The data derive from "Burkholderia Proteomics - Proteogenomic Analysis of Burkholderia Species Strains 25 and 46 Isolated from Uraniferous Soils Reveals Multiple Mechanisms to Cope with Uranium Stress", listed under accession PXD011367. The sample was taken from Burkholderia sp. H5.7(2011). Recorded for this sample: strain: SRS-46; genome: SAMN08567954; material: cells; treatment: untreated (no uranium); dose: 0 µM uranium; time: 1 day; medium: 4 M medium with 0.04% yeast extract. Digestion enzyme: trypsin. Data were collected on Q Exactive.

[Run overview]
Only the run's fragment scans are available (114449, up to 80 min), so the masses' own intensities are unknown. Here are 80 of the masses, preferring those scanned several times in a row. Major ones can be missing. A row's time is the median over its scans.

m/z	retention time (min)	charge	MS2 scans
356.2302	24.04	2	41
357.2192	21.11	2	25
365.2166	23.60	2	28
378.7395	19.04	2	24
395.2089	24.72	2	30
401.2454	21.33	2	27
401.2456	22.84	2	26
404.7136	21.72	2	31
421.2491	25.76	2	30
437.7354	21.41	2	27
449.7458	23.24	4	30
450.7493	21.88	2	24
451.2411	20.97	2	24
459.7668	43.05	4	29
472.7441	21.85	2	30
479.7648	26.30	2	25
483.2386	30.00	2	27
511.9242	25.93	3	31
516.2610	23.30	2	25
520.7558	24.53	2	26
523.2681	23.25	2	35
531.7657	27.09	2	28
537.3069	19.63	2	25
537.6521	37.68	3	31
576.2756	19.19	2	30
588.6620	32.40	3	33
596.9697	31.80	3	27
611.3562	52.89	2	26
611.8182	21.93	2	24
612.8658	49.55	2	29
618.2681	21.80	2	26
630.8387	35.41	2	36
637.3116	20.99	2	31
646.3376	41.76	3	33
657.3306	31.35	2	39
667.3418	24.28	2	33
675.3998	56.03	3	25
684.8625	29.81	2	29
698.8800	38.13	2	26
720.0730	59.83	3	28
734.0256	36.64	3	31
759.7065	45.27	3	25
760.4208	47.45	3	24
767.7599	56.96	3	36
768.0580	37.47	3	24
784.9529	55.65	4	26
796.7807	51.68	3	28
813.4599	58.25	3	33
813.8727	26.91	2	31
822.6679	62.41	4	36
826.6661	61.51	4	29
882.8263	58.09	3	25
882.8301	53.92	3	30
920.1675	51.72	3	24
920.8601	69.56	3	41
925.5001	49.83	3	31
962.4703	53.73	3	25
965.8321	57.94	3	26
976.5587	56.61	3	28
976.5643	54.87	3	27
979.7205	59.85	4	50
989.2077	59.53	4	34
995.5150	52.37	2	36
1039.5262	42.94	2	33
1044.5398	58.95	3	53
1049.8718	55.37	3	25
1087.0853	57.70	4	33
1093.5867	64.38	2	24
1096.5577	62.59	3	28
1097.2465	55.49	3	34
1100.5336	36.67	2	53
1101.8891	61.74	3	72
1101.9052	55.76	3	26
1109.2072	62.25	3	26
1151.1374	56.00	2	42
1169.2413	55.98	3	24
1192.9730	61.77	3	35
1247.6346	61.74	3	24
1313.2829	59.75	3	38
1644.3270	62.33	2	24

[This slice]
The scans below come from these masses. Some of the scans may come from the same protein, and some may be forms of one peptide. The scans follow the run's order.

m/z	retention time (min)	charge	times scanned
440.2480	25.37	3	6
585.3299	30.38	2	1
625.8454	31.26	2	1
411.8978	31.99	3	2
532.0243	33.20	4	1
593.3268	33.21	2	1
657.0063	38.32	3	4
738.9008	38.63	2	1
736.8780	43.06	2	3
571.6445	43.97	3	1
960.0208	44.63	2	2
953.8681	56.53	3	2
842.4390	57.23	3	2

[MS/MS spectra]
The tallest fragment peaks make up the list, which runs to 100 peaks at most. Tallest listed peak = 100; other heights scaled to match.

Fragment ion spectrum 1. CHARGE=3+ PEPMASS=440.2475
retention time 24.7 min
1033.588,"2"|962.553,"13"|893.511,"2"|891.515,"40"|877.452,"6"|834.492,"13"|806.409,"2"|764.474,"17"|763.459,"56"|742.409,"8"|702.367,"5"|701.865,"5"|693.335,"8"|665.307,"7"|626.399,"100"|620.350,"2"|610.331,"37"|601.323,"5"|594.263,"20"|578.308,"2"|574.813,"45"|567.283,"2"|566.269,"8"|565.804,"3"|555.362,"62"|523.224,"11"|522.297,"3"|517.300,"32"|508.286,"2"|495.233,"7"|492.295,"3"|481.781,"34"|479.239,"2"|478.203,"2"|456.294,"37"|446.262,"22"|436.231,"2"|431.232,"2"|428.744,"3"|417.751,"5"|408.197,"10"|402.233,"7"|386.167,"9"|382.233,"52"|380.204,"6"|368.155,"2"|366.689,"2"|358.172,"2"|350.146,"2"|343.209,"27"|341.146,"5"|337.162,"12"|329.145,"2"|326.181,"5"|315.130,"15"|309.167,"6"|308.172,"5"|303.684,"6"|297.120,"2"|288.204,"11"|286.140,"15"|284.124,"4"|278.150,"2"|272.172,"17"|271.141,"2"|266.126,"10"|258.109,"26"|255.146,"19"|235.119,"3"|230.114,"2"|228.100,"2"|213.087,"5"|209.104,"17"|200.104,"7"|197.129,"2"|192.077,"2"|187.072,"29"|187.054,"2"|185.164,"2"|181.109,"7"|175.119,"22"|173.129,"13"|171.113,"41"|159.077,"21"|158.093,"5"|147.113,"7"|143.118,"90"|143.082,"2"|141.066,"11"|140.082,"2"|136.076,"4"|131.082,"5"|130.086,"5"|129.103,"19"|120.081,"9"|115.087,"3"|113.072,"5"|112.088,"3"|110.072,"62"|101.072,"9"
Ranking:
1. VADAAGAHAVIAPR: 99%
Source protein: 23S rRNA (guanosine-2'-O-)-methyltransferase RlmB (rlmB, A0A1B4LB64, Burkholderia ubonensis)
Annotated peaks: y1 +R at 175.119 | y2 +P at 272.172 | y3 +A at 343.209 | y4 +I at 456.294 | y5 +V at 555.362 | y6 +A at 626.399 | y7 +H at 763.459 | y7^2 at 382.233 | y8 +A at 834.492 | y8^2 at 417.751 | y9 +G at 891.515 | y9^2 at 446.262 | y10 +A at 962.553 | y10^2 at 481.781 | y11 +A at 1033.588 | y11^2 at 517.300 | y12^2 +D at 574.813 | y13^2 +A at 610.331 | b2 +VA at 171.113 | b3 +D at 286.140 | b8 at 693.335 | y1-NH3 at 158.093 | y2-NH3 at 255.146 | y3-NH3 at 326.181 | y12-H2O^2 at 565.804 | y13-H2O^2 at 601.323 | a2 at 143.118 | internal-AA-CO at 115.087 | internal-AA at 143.082 | internal-AD-CO at 159.077 | internal-AH-CO at 181.109 | internal-AD at 187.072 | internal-AAG at 200.104 | internal-AH at 209.104 | internal-ADA at 258.109 | internal-GAH at 266.126 | internal-AAGA at 271.141 | internal-HAV at 308.172 | internal-DAAG at 315.130 | internal-ADAA at 329.145 | internal-AGAH at 337.162 | immonium H at 110.072 | immonium R-NH3 at 112.088

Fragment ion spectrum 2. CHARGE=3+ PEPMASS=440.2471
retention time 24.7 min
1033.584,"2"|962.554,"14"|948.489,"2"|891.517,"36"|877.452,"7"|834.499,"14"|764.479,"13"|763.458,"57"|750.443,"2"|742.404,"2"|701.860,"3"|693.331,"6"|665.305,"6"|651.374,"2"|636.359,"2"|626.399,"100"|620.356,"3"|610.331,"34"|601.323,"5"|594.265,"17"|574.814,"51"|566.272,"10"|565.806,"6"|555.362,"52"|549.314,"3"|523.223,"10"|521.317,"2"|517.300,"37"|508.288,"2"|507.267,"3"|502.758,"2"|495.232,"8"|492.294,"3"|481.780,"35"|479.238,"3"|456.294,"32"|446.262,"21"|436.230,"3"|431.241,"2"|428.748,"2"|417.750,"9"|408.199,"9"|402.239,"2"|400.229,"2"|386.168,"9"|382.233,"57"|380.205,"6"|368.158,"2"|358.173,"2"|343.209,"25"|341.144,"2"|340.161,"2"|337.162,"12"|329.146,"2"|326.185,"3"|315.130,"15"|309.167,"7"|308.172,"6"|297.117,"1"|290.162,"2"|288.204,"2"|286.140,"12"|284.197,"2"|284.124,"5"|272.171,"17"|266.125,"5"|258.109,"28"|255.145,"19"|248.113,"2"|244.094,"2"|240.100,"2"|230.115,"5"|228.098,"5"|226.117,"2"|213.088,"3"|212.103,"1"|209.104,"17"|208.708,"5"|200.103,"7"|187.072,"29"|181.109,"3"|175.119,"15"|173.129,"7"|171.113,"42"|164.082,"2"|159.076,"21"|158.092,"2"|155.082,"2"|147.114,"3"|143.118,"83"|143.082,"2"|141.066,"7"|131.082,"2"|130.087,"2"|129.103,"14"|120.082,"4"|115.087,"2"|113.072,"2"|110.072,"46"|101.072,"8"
The same precursor as scan 1 and at about the same time. Shared peaks include scan 1's y9, y9^2, y10, y10^2, y11, y11^2, y12^2 and y13^2.
Ranking:
1. VADAAGAHAVIAPR: 99%
Source protein: 23S rRNA (guanosine-2'-O-)-methyltransferase RlmB (rlmB, A0A1B4LB64, Burkholderia ubonensis)
Annotated peaks: y1 +R at 175.119 | y2 +P at 272.171 | y3 +A at 343.209 | y4 +I at 456.294 | y5 +V at 555.362 | y6 +A at 626.399 | y7 +H at 763.458 | y7^2 at 382.233 | y8 +A at 834.499 | y8^2 at 417.750 | y9 +G at 891.517 | y9^2 at 446.262 | y10 +A at 962.554 | y10^2 at 481.780 | y11 +A at 1033.584 | y11^2 at 517.300 | y12^2 +D at 574.814 | y13^2 +A at 610.331 | b2 +VA at 171.113 | b3 +D at 286.140 | b8 at 693.331 | y1-NH3 at 158.092 | y2-NH3 at 255.145 | y3-NH3 at 326.185 | y12-H2O^2 at 565.806 | y13-H2O^2 at 601.323 | a2 at 143.118 | internal-AA-CO at 115.087 | internal-AA at 143.082 | internal-AD-CO at 159.076 | internal-AH-CO at 181.109 | internal-AD at 187.072 | internal-AAG at 200.103 | internal-AH at 209.104 | internal-ADA at 258.109 | internal-GAH at 266.125 | internal-AVI at 284.197 | internal-HAV at 308.172 | internal-DAAG at 315.130 | internal-ADAA at 329.146 | internal-AGAH at 337.162 | immonium H at 110.072

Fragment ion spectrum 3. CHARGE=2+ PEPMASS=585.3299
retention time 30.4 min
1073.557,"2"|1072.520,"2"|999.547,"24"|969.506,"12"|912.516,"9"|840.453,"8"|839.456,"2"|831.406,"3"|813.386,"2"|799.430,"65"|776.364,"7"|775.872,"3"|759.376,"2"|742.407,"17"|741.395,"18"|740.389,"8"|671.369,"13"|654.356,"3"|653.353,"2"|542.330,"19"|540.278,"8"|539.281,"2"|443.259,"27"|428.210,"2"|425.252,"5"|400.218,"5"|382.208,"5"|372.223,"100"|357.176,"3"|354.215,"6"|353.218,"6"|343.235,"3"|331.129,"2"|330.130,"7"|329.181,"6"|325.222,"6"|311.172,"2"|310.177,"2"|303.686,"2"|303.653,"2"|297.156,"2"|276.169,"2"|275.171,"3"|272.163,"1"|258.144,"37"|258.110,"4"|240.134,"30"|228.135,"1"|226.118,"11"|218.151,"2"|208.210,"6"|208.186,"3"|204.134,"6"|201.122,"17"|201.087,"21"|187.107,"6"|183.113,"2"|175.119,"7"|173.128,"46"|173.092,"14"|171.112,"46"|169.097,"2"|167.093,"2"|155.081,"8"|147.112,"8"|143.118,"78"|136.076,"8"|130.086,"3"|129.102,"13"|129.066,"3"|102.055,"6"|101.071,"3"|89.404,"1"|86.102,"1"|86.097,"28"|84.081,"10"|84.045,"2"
Ranking:
1. AVSLGAEVAPGAK: 99%
Source protein: General secretion pathway protein GspC (BGV66_28405, A0A119ITA0, Burkholderia ubonensis)
Annotated peaks: y1 +K at 147.112 | y2 +A at 218.151 | y3 +G at 275.171 | y4 +P at 372.223 | y5 +A at 443.259 | y6 +V at 542.330 | y7 +E at 671.369 | y8 +A at 742.407 | y9 +G at 799.430 | y9^2 at 400.218 | y10 +L at 912.516 | y11 +S at 999.547 | b2 +AV at 171.112 | b3 +S at 258.144 | y1-H2O at 129.102 | y1-NH3 at 130.086 | y2-NH3 at 201.122 | y4-H2O at 354.215 | y7-H2O at 653.353 | b3-H2O at 240.134 | b4-H2O at 353.218 | a2 at 143.118 | internal-GA-CO at 101.071 | internal-GA at 129.066 | internal-PG at 155.081 | internal-AP at 169.097 | internal-AE-CO at 173.092 | internal-VS at 187.107 | internal-AE at 201.087 | internal-APG at 226.118 | internal-GAE at 258.110 | internal-APGA at 297.156 | internal-SLGA at 329.181 | internal-GAEV at 357.176 | immonium E-H2O at 84.045 | immonium K-NH3 at 84.081 | immonium L/I at 86.097 | immonium E at 102.055

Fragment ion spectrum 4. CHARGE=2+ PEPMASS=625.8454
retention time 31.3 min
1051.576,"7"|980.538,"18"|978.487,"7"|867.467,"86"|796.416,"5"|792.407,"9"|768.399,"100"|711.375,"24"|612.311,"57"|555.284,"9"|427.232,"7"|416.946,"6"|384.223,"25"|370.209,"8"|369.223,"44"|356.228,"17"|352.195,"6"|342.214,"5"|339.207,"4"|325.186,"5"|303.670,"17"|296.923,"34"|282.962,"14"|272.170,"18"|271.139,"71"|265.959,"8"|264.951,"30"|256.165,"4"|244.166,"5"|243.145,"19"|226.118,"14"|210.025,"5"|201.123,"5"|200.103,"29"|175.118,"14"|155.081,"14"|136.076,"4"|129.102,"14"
Ranking:
1. GAAAIVGVGGEPPR: 99%
Source protein: General secretion pathway protein GspC (BGV66_28405, A0A119ITA0, Burkholderia ubonensis)
Annotated peaks: y1 +R at 175.118 | y2 +P at 272.170 | y3 +P at 369.223 | y5 +GE at 555.284 | y6 +G at 612.311 | y7 +V at 711.375 | y8 +G at 768.399 | y9 +V at 867.467 | y10 +I at 980.538 | y11 +A at 1051.576 | b3 +GAA at 200.103 | b4 +A at 271.139 | b5 +I at 384.223 | y3-NH3 at 352.195 | a4 at 243.145 | a5 at 356.228 | internal-AAI at 256.165

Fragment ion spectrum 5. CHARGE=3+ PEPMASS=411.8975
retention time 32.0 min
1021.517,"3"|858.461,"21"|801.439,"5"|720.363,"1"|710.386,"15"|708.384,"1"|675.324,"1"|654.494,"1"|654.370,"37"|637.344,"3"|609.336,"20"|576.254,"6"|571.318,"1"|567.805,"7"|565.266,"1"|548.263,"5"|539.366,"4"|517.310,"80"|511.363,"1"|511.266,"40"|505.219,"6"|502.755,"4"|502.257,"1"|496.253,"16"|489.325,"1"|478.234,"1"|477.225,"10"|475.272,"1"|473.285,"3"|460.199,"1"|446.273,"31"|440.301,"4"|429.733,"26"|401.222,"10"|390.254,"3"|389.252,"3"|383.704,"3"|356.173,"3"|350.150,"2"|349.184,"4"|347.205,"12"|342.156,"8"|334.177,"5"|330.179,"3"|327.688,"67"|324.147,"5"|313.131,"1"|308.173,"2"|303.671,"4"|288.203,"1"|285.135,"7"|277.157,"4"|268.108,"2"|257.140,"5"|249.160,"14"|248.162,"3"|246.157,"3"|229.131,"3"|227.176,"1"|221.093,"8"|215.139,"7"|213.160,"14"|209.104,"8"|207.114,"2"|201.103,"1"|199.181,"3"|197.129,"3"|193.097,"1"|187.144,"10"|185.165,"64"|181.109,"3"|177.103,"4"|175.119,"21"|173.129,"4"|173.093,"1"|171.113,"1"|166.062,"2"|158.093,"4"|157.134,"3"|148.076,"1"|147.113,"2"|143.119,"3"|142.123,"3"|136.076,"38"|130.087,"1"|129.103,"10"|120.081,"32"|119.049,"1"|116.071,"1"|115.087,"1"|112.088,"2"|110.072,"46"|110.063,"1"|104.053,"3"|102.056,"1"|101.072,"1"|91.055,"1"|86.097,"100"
Ranking:
1. VLYGFHAVTAR: 99%
Source protein: 23S rRNA (guanosine-2'-O-)-methyltransferase RlmB (rlmB, A0A1B4LB64, Burkholderia ubonensis)
Annotated peaks: y1 +R at 175.119 | y2 +A at 246.157 | y3 +T at 347.205 | y4 +V at 446.273 | y5 +A at 517.310 | y6 +H at 654.370 | y6^2 at 327.688 | y7 +F at 801.439 | y7^2 at 401.222 | y8 +G at 858.461 | y8^2 at 429.733 | y9 +Y at 1021.517 | y9^2 at 511.266 | y10^2 +L at 567.805 | b2 +VL at 213.160 | y1-NH3 at 158.093 | y2-NH3 at 229.131 | y3-NH3 at 330.179 | y6-NH3 at 637.344 | y9-H2O^2 at 502.257 | y9-NH3^2 at 502.755 | a2 at 185.165 | internal-AV-CO at 143.119 | internal-AV at 171.113 | internal-TA at 173.093 | internal-HA-CO at 181.109 | internal-YG-CO at 193.097 | internal-HA at 209.104 | internal-YG at 221.093 | internal-LY-CO at 249.160 | internal-FH-CO at 257.140 | internal-LY at 277.157 | internal-FH at 285.135 | internal-HAV at 308.173 | internal-LYG at 334.177 | internal-GFH at 342.156 | internal-FHA at 356.173 | internal-YGFH at 505.219 | immonium L/I at 86.097 | immonium H at 110.072 | immonium R-NH3 at 112.088 | immonium F at 120.081 | immonium Y at 136.076

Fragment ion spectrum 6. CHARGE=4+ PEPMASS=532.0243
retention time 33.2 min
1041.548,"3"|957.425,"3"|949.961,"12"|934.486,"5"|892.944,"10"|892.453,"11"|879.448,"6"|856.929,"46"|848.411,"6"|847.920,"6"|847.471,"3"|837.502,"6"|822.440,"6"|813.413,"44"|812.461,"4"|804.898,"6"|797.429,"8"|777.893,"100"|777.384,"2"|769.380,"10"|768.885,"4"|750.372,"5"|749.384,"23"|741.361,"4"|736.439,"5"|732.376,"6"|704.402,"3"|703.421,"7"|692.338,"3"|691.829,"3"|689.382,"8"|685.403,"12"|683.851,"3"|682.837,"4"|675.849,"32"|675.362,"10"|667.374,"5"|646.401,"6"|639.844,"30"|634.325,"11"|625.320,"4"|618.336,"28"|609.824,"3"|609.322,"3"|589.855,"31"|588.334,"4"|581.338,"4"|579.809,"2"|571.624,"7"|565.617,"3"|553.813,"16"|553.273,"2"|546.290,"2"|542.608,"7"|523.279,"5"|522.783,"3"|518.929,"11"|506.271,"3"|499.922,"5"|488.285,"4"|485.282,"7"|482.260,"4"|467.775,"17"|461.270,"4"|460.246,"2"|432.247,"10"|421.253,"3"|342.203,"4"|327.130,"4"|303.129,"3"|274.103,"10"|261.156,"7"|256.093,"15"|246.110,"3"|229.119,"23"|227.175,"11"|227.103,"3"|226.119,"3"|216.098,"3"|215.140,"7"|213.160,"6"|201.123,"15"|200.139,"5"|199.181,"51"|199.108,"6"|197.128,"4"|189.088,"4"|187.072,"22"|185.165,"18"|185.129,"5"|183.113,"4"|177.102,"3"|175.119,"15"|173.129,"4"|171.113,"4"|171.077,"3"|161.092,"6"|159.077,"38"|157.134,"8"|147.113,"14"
Ranking:
1. IIDASAGFDEHQRPSVNIR: 99%
Source protein: Protein translocase subunit SecD (secD, A0A1B4LD52, Burkholderia ubonensis)
Annotated peaks: y1 +R at 175.119 | y6 at 685.403 | y7^2 +R at 421.253 | y8^2 +Q at 485.282 | y9^2 +H at 553.813 | y10^2 +E at 618.336 | y11^2 +D at 675.849 | y12^2 +F at 749.384 | y12^3 at 499.922 | y13^2 +G at 777.893 | y13^3 at 518.929 | y14^2 +A at 813.413 | y14^3 at 542.608 | y15^2 +S at 856.929 | y15^3 at 571.624 | y16^2 +A at 892.453 | y17^2 +D at 949.961 | b2 +II at 227.175 | b3 +D at 342.203 | b14^2 at 769.380 | y10-H2O^2 at 609.322 | y10-NH3^2 at 609.824 | y13-H2O^2 at 768.885 | y14-NH3^2 at 804.898 | y15-H2O^2 at 847.920 | y15-NH3^2 at 848.411 | b5-H2O at 482.260 | a2 at 199.181 | internal-AS at 159.077 | internal-DA at 187.072 | internal-ID-CO at 201.123 | internal-SAG at 216.098 | internal-ID at 229.119 | internal-DAS-H2O at 256.093 | internal-DAS at 274.103
Further peaks fit a co-eluting peptide: TSNLPLRPGAVLNGGK (3+), giving y1 at 147.113 | b2 at 189.088 | y3 at 261.156 | b3 at 303.129 | y5 at 488.285 | y9 at 812.461

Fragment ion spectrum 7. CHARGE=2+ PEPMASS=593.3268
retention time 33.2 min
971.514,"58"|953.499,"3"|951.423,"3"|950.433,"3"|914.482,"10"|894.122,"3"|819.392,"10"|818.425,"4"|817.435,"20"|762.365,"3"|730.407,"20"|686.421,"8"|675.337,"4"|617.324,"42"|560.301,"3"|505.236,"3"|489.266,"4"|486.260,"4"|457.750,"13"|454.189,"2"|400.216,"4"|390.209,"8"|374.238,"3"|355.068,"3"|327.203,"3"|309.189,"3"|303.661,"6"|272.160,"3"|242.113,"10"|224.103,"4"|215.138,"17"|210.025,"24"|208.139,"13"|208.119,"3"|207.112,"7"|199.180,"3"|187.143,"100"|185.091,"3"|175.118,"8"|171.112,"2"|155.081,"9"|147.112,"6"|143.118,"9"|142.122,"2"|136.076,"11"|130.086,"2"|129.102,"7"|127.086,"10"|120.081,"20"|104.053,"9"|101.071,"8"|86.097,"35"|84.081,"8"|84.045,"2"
Ranking:
1. TIGPSLGADNIK: 99%
Source protein: Protein translocase subunit SecD (secD, A0A1B4LD52, Burkholderia ubonensis)
Annotated peaks: y1 +K at 147.112 | y3 +NI at 374.238 | y4 +D at 489.266 | y5 +A at 560.301 | y6 +G at 617.324 | y7 +L at 730.407 | y8 +S at 817.435 | y9^2 +P at 457.750 | y10 +G at 971.514 | y10^2 at 486.260 | b2 +TI at 215.138 | b3 +G at 272.160 | y1-H2O at 129.102 | y1-NH3 at 130.086 | y8-H2O^2 at 400.216 | y10-H2O at 953.499 | a2 at 187.143 | internal-GP-CO at 127.086 | internal-IG-CO at 143.118 | internal-GP at 155.081 | internal-IG at 171.112 | internal-PS at 185.091 | internal-GPS-H2O at 224.103 | internal-GPS at 242.113 | immonium K-NH3 at 84.081 | immonium L/I at 86.097

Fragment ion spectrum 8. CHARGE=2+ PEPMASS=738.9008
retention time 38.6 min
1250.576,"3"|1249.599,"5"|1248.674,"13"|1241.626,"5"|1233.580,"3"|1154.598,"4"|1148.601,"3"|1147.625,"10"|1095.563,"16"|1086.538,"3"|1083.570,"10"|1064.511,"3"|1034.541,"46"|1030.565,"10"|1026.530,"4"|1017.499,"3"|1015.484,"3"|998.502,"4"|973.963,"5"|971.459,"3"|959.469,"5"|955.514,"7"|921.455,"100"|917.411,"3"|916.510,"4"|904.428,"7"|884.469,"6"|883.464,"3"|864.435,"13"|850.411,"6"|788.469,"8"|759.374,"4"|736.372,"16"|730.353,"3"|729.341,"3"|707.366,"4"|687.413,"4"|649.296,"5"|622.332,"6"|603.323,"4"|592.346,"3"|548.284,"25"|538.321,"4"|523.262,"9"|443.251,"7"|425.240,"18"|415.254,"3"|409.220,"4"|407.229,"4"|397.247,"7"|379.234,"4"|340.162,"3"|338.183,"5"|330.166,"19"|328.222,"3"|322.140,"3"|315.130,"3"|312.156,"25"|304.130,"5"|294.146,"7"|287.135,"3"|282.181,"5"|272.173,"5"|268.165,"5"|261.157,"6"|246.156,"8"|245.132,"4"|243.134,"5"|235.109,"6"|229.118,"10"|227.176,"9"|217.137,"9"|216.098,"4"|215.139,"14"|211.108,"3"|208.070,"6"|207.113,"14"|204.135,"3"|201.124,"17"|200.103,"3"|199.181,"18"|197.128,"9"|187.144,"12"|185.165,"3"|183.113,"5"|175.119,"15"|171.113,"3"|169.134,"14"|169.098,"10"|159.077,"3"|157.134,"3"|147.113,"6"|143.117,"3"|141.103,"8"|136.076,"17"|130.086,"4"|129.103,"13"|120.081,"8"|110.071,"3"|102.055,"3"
Ranking:
1. EVTLLGQNVNAYR: 99%
Source protein: tRNA-2-methylthio-N(6)-dimethylallyladenosine synthase (miaB, A0AA89CLF6, Burkholderia cepacia)
Annotated peaks: y1 +R at 175.119 | y2 +Y at 338.183 | y3 +A at 409.220 | y4 +N at 523.262 | y5 +V at 622.332 | y6 +N at 736.372 | y7 +Q at 864.435 | y8 +G at 921.455 | y9 +L at 1034.541 | y10 +L at 1147.625 | y11 +T at 1248.674 | b2 +EV at 229.118 | b3 +T at 330.166 | b4 +L at 443.251 | y8-NH3 at 904.428 | b2-H2O at 211.108 | b3-H2O at 312.156 | b4-H2O at 425.240 | b5-H2O at 538.321 | a1 at 102.055 | a2 at 201.124 | a4 at 415.254 | internal-LG-CO at 143.117 | internal-LG at 171.113 | internal-TL-CO at 187.144 | internal-TL-H2O at 197.128 | internal-LL-CO at 199.181 | internal-AY-CO at 207.113 | internal-TL at 215.139 | internal-LL at 227.176 | internal-AY at 235.109 | internal-TLL at 328.222 | immonium Y at 136.076

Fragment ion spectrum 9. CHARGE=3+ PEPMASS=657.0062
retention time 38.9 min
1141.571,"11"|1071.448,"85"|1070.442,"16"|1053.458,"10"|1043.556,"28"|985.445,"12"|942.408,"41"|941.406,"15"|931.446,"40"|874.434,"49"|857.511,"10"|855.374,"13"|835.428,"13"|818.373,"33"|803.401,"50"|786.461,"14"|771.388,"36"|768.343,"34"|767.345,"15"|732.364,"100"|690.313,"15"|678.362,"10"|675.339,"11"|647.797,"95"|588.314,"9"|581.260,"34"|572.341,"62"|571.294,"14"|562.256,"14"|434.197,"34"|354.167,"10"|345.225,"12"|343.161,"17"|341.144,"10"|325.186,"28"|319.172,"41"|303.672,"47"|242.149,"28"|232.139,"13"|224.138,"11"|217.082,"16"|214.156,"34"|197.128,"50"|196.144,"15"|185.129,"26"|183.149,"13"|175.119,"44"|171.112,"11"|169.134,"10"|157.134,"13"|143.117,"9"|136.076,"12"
Ranking:
1. VNELGVSEPILQQQGSDR: 90%
Source protein: Protein translocase subunit SecD (secD, A0A1B4LD52, Burkholderia ubonensis)
Annotated peaks: y1 +R at 175.119 | y4 +GSD at 434.197 | y5 +Q at 562.256 | y6 +Q at 690.313 | y7 +Q at 818.373 | y10^2 +PIL at 571.294 | b3 +VNE at 343.161

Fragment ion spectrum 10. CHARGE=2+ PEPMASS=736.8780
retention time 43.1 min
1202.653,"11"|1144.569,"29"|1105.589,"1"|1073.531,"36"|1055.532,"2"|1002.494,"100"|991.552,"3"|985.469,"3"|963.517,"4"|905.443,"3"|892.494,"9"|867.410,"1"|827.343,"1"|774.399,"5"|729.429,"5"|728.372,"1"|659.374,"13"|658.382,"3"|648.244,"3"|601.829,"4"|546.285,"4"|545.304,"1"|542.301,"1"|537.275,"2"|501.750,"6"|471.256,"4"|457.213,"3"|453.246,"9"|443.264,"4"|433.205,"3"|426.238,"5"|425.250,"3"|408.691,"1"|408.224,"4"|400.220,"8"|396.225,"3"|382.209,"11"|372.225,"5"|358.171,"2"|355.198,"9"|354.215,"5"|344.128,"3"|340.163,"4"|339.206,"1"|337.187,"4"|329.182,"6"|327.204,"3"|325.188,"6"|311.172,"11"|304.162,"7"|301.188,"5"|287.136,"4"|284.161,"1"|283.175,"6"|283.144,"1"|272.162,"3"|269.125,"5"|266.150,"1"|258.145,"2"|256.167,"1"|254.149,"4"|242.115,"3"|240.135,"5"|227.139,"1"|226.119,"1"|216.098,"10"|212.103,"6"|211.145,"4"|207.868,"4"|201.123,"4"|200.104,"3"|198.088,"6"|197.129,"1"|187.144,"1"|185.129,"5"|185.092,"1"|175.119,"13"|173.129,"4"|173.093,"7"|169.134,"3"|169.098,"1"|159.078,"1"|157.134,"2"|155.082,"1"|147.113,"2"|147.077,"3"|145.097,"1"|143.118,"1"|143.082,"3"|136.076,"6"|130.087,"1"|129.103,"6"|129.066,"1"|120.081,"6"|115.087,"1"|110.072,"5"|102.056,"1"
Ranking:
1. AGSLAAPMDIIEER: 99%
Source protein: Protein translocase subunit SecD (secD, A0A1B4LD52, Burkholderia ubonensis)
Annotated peaks: y1 +R at 175.119 | y2 +E at 304.162 | y3 +E at 433.205 | y4 +I at 546.285 | y5 +I at 659.374 | y6 +D at 774.399 | y7 +M at 905.443 | y8 +P at 1002.494 | y8^2 at 501.750 | y9 +A at 1073.531 | y10 +A at 1144.569 | b2 +AG at 129.066 | b3 +S at 216.098 | b4 +L at 329.182 | b5 +A at 400.220 | b6 +A at 471.256 | y2-NH3 at 287.136 | y8-NH3 at 985.469 | b3-H2O at 198.088 | b4-H2O at 311.172 | b5-H2O at 382.209 | b6-H2O at 453.246 | a4 at 301.188 | a5 at 372.225 | a6 at 443.264 | internal-AA-CO at 115.087 | internal-AA at 143.082 | internal-LA-CO at 157.134 | internal-AP at 169.098 | internal-SL-CO at 173.129 | internal-LA at 185.129 | internal-SL at 201.123 | internal-AAP at 240.135 | internal-SLA-H2O at 254.149 | internal-LAA at 256.167 | internal-GSL at 258.145 | internal-SLA at 272.162 | internal-PMD at 344.128 | internal-PMDI at 457.213 | immonium E at 102.056

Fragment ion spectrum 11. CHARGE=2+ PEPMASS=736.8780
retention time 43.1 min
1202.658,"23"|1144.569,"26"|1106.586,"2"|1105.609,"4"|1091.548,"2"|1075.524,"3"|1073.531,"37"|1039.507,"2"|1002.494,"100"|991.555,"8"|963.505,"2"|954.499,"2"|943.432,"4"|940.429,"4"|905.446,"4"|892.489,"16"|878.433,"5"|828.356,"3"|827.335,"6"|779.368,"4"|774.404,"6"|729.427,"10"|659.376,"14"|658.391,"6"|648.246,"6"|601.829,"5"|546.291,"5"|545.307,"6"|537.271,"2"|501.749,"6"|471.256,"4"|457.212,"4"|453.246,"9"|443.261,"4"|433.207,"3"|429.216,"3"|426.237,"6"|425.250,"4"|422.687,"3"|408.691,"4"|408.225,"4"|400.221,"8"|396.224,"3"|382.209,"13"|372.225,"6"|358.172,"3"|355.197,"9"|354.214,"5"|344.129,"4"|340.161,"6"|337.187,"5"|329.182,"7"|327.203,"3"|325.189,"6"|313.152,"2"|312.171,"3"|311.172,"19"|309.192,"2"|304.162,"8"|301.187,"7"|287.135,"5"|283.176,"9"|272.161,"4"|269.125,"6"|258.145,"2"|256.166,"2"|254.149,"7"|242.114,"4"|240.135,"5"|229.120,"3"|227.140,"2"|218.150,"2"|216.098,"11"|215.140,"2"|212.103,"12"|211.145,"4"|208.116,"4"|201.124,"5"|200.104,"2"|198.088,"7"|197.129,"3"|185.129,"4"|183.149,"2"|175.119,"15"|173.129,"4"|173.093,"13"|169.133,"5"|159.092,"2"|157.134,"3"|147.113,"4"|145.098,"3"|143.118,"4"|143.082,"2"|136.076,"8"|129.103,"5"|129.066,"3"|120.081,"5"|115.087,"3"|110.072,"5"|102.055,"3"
Same precursor as scan 10 and at about the same time. Shared peaks include scan 10's y4, y5, y6, y7, y8, y8^2, y9 and y10.
Ranking:
1. AGSLAAPMDIIEER: 99%
Source protein: Protein translocase subunit SecD (secD, A0A1B4LD52, Burkholderia ubonensis)
Annotated peaks: y1 +R at 175.119 | y2 +E at 304.162 | y3 +E at 433.207 | y4 +I at 546.291 | y5 +I at 659.376 | y6 +D at 774.404 | y7 +M at 905.446 | y8 +P at 1002.494 | y8^2 at 501.749 | y9 +A at 1073.531 | y9^2 at 537.271 | y10 +A at 1144.569 | b2 +AG at 129.066 | b3 +S at 216.098 | b4 +L at 329.182 | b5 +A at 400.221 | b6 +A at 471.256 | y2-NH3 at 287.135 | b3-H2O at 198.088 | b4-H2O at 311.172 | b5-H2O at 382.209 | b6-H2O at 453.246 | a4 at 301.187 | a5 at 372.225 | a6 at 443.261 | internal-AA-CO at 115.087 | internal-AA at 143.082 | internal-LA-CO at 157.134 | internal-SL-CO at 173.129 | internal-LA at 185.129 | internal-SL at 201.124 | internal-DI at 229.120 | internal-AAP at 240.135 | internal-SLA-H2O at 254.149 | internal-LAA at 256.166 | internal-GSL at 258.145 | internal-SLA at 272.161 | internal-PMD at 344.129 | internal-PMDI at 457.212 | immonium E at 102.055

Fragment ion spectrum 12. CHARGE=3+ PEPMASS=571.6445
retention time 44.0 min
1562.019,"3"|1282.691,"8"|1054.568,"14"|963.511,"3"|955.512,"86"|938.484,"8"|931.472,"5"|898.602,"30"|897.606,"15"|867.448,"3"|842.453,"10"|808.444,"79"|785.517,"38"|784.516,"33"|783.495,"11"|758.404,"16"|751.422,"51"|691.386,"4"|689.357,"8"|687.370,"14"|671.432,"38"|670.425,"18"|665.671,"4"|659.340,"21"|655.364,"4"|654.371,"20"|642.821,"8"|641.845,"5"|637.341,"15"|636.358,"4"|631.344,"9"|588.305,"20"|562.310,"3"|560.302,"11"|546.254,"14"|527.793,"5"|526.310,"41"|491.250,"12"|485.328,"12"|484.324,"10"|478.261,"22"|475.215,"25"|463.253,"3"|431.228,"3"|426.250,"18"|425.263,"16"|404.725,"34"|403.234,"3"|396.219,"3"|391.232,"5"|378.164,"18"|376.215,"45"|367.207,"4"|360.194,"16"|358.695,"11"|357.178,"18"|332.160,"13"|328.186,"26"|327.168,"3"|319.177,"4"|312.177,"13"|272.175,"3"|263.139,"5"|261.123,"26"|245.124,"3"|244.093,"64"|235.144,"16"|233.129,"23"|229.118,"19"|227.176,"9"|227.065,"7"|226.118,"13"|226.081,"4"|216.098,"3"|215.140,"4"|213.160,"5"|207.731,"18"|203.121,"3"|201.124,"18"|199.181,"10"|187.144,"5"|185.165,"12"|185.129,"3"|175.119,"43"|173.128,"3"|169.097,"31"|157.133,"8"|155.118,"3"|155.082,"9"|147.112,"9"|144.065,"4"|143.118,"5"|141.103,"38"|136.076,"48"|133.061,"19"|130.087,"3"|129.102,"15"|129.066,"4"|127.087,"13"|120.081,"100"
Ranking:
1. APYVDLVFGPQTLHR: 99%
Source protein: tRNA-2-methylthio-N(6)-dimethylallyladenosine synthase (miaB, A0AA89CLF6, Burkholderia cepacia)
Annotated peaks: y1 +R at 175.119 | y2 +H at 312.177 | y3 +L at 425.263 | y4 +T at 526.310 | y5 +Q at 654.371 | y6 +P at 751.422 | y6^2 at 376.215 | y7 +G at 808.444 | y7^2 at 404.725 | y8 +F at 955.512 | y8^2 at 478.261 | y9^2 +V at 527.793 | y11 +DL at 1282.691 | y11^2 at 641.845 | y12^2 +V at 691.386 | b2 +AP at 169.097 | b3 +Y at 332.160 | b4 +V at 431.228 | b5 +D at 546.254 | b6 +L at 659.340 | b7 +V at 758.404 | y5-H2O at 636.358 | y5-NH3 at 637.341 | y5-NH3^2 at 319.177 | y6-H2O^2 at 367.207 | y8-NH3 at 938.484 | a2 at 141.103 | a4 at 403.234 | a6 at 631.344 | internal-GP-CO at 127.087 | internal-GP at 155.082 | internal-LV-CO at 185.165 | internal-TL-CO at 187.144 | internal-DL-CO at 201.124 | internal-LV at 213.160 | internal-TL at 215.140 | internal-PQ at 226.118 | internal-DL at 229.118 | internal-PY-CO at 233.129 | internal-YV-CO at 235.144 | internal-PY at 261.123 | internal-YV at 263.139 | internal-PQT at 327.168 | internal-VDL at 328.186 | internal-PYV at 360.194 | internal-YVD at 378.164 | internal-YVDL at 491.250 | internal-PYVDL at 588.305 | internal-PYVDLV at 687.370 | immonium F at 120.081 | immonium Y at 136.076

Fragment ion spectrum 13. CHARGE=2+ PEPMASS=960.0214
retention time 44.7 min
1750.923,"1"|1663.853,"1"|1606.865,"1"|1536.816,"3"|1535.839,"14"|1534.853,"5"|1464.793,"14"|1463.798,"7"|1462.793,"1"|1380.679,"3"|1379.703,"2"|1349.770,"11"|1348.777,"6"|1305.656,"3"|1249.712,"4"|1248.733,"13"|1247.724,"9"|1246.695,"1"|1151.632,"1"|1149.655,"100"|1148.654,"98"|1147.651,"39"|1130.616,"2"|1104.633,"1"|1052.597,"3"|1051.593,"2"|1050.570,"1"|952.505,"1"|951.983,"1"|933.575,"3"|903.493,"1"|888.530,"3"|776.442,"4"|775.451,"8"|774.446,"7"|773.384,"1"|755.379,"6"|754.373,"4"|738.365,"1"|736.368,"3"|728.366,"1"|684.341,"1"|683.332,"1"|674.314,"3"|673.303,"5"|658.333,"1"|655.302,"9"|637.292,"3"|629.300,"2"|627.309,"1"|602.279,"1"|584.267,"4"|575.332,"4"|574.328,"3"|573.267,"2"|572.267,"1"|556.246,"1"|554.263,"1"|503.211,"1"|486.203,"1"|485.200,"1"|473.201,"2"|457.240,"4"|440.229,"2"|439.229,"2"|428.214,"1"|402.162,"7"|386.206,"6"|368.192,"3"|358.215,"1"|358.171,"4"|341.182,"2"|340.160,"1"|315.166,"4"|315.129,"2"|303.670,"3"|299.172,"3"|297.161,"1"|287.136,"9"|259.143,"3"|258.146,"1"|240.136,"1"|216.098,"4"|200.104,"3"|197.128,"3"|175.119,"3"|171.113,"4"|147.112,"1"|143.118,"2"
Ranking:
1. VASGAADTVPYITVTNLAR: 99%
Source protein: 23S rRNA (guanosine-2'-O-)-methyltransferase RlmB (rlmB, A0A1B4LB64, Burkholderia ubonensis)
Annotated peaks: y1 +R at 175.119 | y5 at 574.328 | y7 +TV at 774.446 | y10 +PYI at 1147.651 | y11 +V at 1246.695 | y13 +DT at 1462.793 | b2 +VA at 171.113 | b3 +S at 258.146 | b4 +G at 315.166 | b5 +A at 386.206 | b6 +A at 457.240 | b7 +D at 572.267 | b8 +T at 673.303 | y10-NH3 at 1130.616 | b3-H2O at 240.136 | b4-H2O at 297.161 | b5-H2O at 368.192 | b6-H2O at 439.229 | b7-H2O at 554.263 | b8-H2O at 655.302 | b9-H2O at 754.373 | a2 at 143.118

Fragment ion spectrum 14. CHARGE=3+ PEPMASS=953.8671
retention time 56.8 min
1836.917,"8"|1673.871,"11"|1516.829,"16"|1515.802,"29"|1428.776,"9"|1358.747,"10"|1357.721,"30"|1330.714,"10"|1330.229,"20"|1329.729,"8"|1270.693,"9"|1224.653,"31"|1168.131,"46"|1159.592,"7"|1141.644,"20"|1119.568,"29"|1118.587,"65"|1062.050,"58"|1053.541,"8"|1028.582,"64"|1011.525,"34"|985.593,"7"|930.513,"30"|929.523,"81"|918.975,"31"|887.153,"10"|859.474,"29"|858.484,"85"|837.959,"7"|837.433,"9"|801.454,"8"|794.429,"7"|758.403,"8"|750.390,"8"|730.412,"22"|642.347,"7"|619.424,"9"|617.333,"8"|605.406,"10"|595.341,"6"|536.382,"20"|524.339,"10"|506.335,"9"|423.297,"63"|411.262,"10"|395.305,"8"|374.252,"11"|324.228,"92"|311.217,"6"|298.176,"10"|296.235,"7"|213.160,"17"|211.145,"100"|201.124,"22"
Ranking: unassigned

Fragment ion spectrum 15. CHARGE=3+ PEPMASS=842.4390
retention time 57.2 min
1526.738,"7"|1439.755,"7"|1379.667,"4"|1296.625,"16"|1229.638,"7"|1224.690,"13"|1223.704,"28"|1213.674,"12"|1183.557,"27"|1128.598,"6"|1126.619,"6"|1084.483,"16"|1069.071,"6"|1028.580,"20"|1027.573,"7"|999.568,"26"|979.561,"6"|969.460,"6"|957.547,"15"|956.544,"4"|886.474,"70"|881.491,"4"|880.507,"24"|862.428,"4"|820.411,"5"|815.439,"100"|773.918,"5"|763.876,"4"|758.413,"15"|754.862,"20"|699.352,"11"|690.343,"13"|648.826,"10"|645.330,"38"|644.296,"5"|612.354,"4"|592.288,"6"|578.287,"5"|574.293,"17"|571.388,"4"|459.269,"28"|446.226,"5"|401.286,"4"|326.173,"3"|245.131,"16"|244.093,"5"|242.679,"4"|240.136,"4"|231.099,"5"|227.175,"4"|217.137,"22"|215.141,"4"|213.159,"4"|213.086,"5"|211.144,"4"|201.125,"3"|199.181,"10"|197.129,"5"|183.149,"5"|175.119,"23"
Ranking:
1. GDEVSRPLDDVLTEIAGLADQGVR: 99%
Source protein: tRNA-2-methylthio-N(6)-dimethylallyladenosine synthase (miaB, A0AA89CLF6, Burkholderia cepacia)
Annotated peaks: y1 +R at 175.119 | y4 +QGV at 459.269 | y5 +D at 574.293 | y6 +A at 645.330 | y7 +L at 758.413 | y8 +G at 815.439 | y9 +A at 886.474 | y10 +I at 999.568 | y11 +E at 1128.598 | y12 +T at 1229.638 | b6 at 644.296 | b9 +PLD at 969.460 | b10 +D at 1084.483 | b11 +V at 1183.557 | b11^2 at 592.288 | b12 +L at 1296.625 | b12^2 at 648.826 | b13^2 +T at 699.352 | b14 +E at 1526.738 | b14^2 at 763.876 | b15^2 +I at 820.411 | b13-H2O at 1379.667 | b13-H2O^2 at 690.343 | b14-H2O^2 at 754.862 | internal-PL-CO at 183.149 | internal-LT-H2O at 197.129 | internal-PL at 211.144 | internal-TE-H2O at 213.086 | internal-VL at 213.159 | internal-LT at 215.141 | internal-TE at 231.099 | internal-DQ at 244.093 | internal-PLD at 326.173

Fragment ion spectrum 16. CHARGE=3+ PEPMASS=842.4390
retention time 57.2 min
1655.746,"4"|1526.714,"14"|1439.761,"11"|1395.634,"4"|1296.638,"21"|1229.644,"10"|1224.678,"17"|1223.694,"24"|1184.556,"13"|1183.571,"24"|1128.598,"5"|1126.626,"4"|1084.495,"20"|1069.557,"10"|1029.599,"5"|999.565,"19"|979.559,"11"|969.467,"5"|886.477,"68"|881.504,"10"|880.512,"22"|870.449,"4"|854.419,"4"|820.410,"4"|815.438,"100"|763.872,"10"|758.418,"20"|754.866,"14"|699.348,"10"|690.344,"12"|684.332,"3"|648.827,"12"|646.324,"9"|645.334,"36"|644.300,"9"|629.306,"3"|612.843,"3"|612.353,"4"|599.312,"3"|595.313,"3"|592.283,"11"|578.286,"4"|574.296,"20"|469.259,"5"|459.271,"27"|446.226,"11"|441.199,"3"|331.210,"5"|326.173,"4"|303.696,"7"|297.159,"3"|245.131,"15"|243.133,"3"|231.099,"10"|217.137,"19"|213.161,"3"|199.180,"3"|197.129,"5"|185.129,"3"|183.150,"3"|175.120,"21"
The same precursor as scan 15 and at about the same time. Recurring here: that scan's y5, y6, y7, y8, y9, y10, y11 and y12.
Ranking:
1. GDEVSRPLDDVLTEIAGLADQGVR: 99%
Source protein: tRNA-2-methylthio-N(6)-dimethylallyladenosine synthase (miaB, A0AA89CLF6, Burkholderia cepacia)
Annotated peaks: y1 +R at 175.120 | y3 +GV at 331.210 | y4 +Q at 459.271 | y5 +D at 574.296 | y6 +A at 645.334 | y7 +L at 758.418 | y8 +G at 815.438 | y9 +A at 886.477 | y10 +I at 999.565 | y11 +E at 1128.598 | y12 +T at 1229.644 | b6 at 644.300 | b9 +PLD at 969.467 | b10 +D at 1084.495 | b11 +V at 1183.571 | b11^2 at 592.283 | b12 +L at 1296.638 | b12^2 at 648.827 | b13^2 +T at 699.348 | b14^2 +E at 763.872 | b15^2 +I at 820.410 | b13-H2O^2 at 690.344 | b14-H2O^2 at 754.866 | internal-IA at 185.129 | internal-VL at 213.161 | internal-TE at 231.099 | internal-EI at 243.133 | internal-PLD at 326.173 | internal-PLDD at 441.199

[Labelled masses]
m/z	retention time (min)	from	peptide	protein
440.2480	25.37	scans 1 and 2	VADAAGAHAVIAPR	rlmB
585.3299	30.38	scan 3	AVSLGAEVAPGAK	General secretion pathway protein GspC (A0A119ITA0)
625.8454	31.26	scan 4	GAAAIVGVGGEPPR	General secretion pathway protein GspC (A0A119ITA0)
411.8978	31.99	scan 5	VLYGFHAVTAR	rlmB
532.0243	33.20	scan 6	IIDASAGFDEHQRPSVNIR	secD
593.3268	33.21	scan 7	TIGPSLGADNIK	secD
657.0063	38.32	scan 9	VNELGVSEPILQQQGSDR	secD
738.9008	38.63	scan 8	EVTLLGQNVNAYR	miaB
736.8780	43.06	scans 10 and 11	AGSLAAPMDIIEER	secD
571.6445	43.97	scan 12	APYVDLVFGPQTLHR	miaB
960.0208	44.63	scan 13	VASGAADTVPYITVTNLAR	rlmB
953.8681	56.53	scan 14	no label	-
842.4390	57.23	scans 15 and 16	GDEVSRPLDDVLTEIAGLADQGVR	miaB

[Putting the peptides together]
- Scans 1, 2, 5 and 13: 3 peptides of 23S rRNA (guanosine-2'-O-)-methyltransferase RlmB (rlmB, A0A1B4LB64, Burkholderia ubonensis). These scans cover residues 6-16, 116-129 and 142-160 of its 247 residues.
- Scans 3 and 4: 2 peptides of General secretion pathway protein GspC (BGV66_28405, A0A119ITA0, Burkholderia ubonensis). These scans cover residues 76-102 of its 136 residues.
- Scans 6, 7, 9, 10 and 11: 4 peptides of Protein translocase subunit SecD (secD, A0A1B4LD52, Burkholderia ubonensis). These scans cover residues 249-266, 336-354 and 421-446 of its 675 residues.
- Scans 8, 12, 15 and 16: 3 peptides of tRNA-2-methylthio-N(6)-dimethylallyladenosine synthase (miaB, A0AA89CLF6, Burkholderia cepacia). These scans cover residues 96-110 and 171-207 of its 461 residues.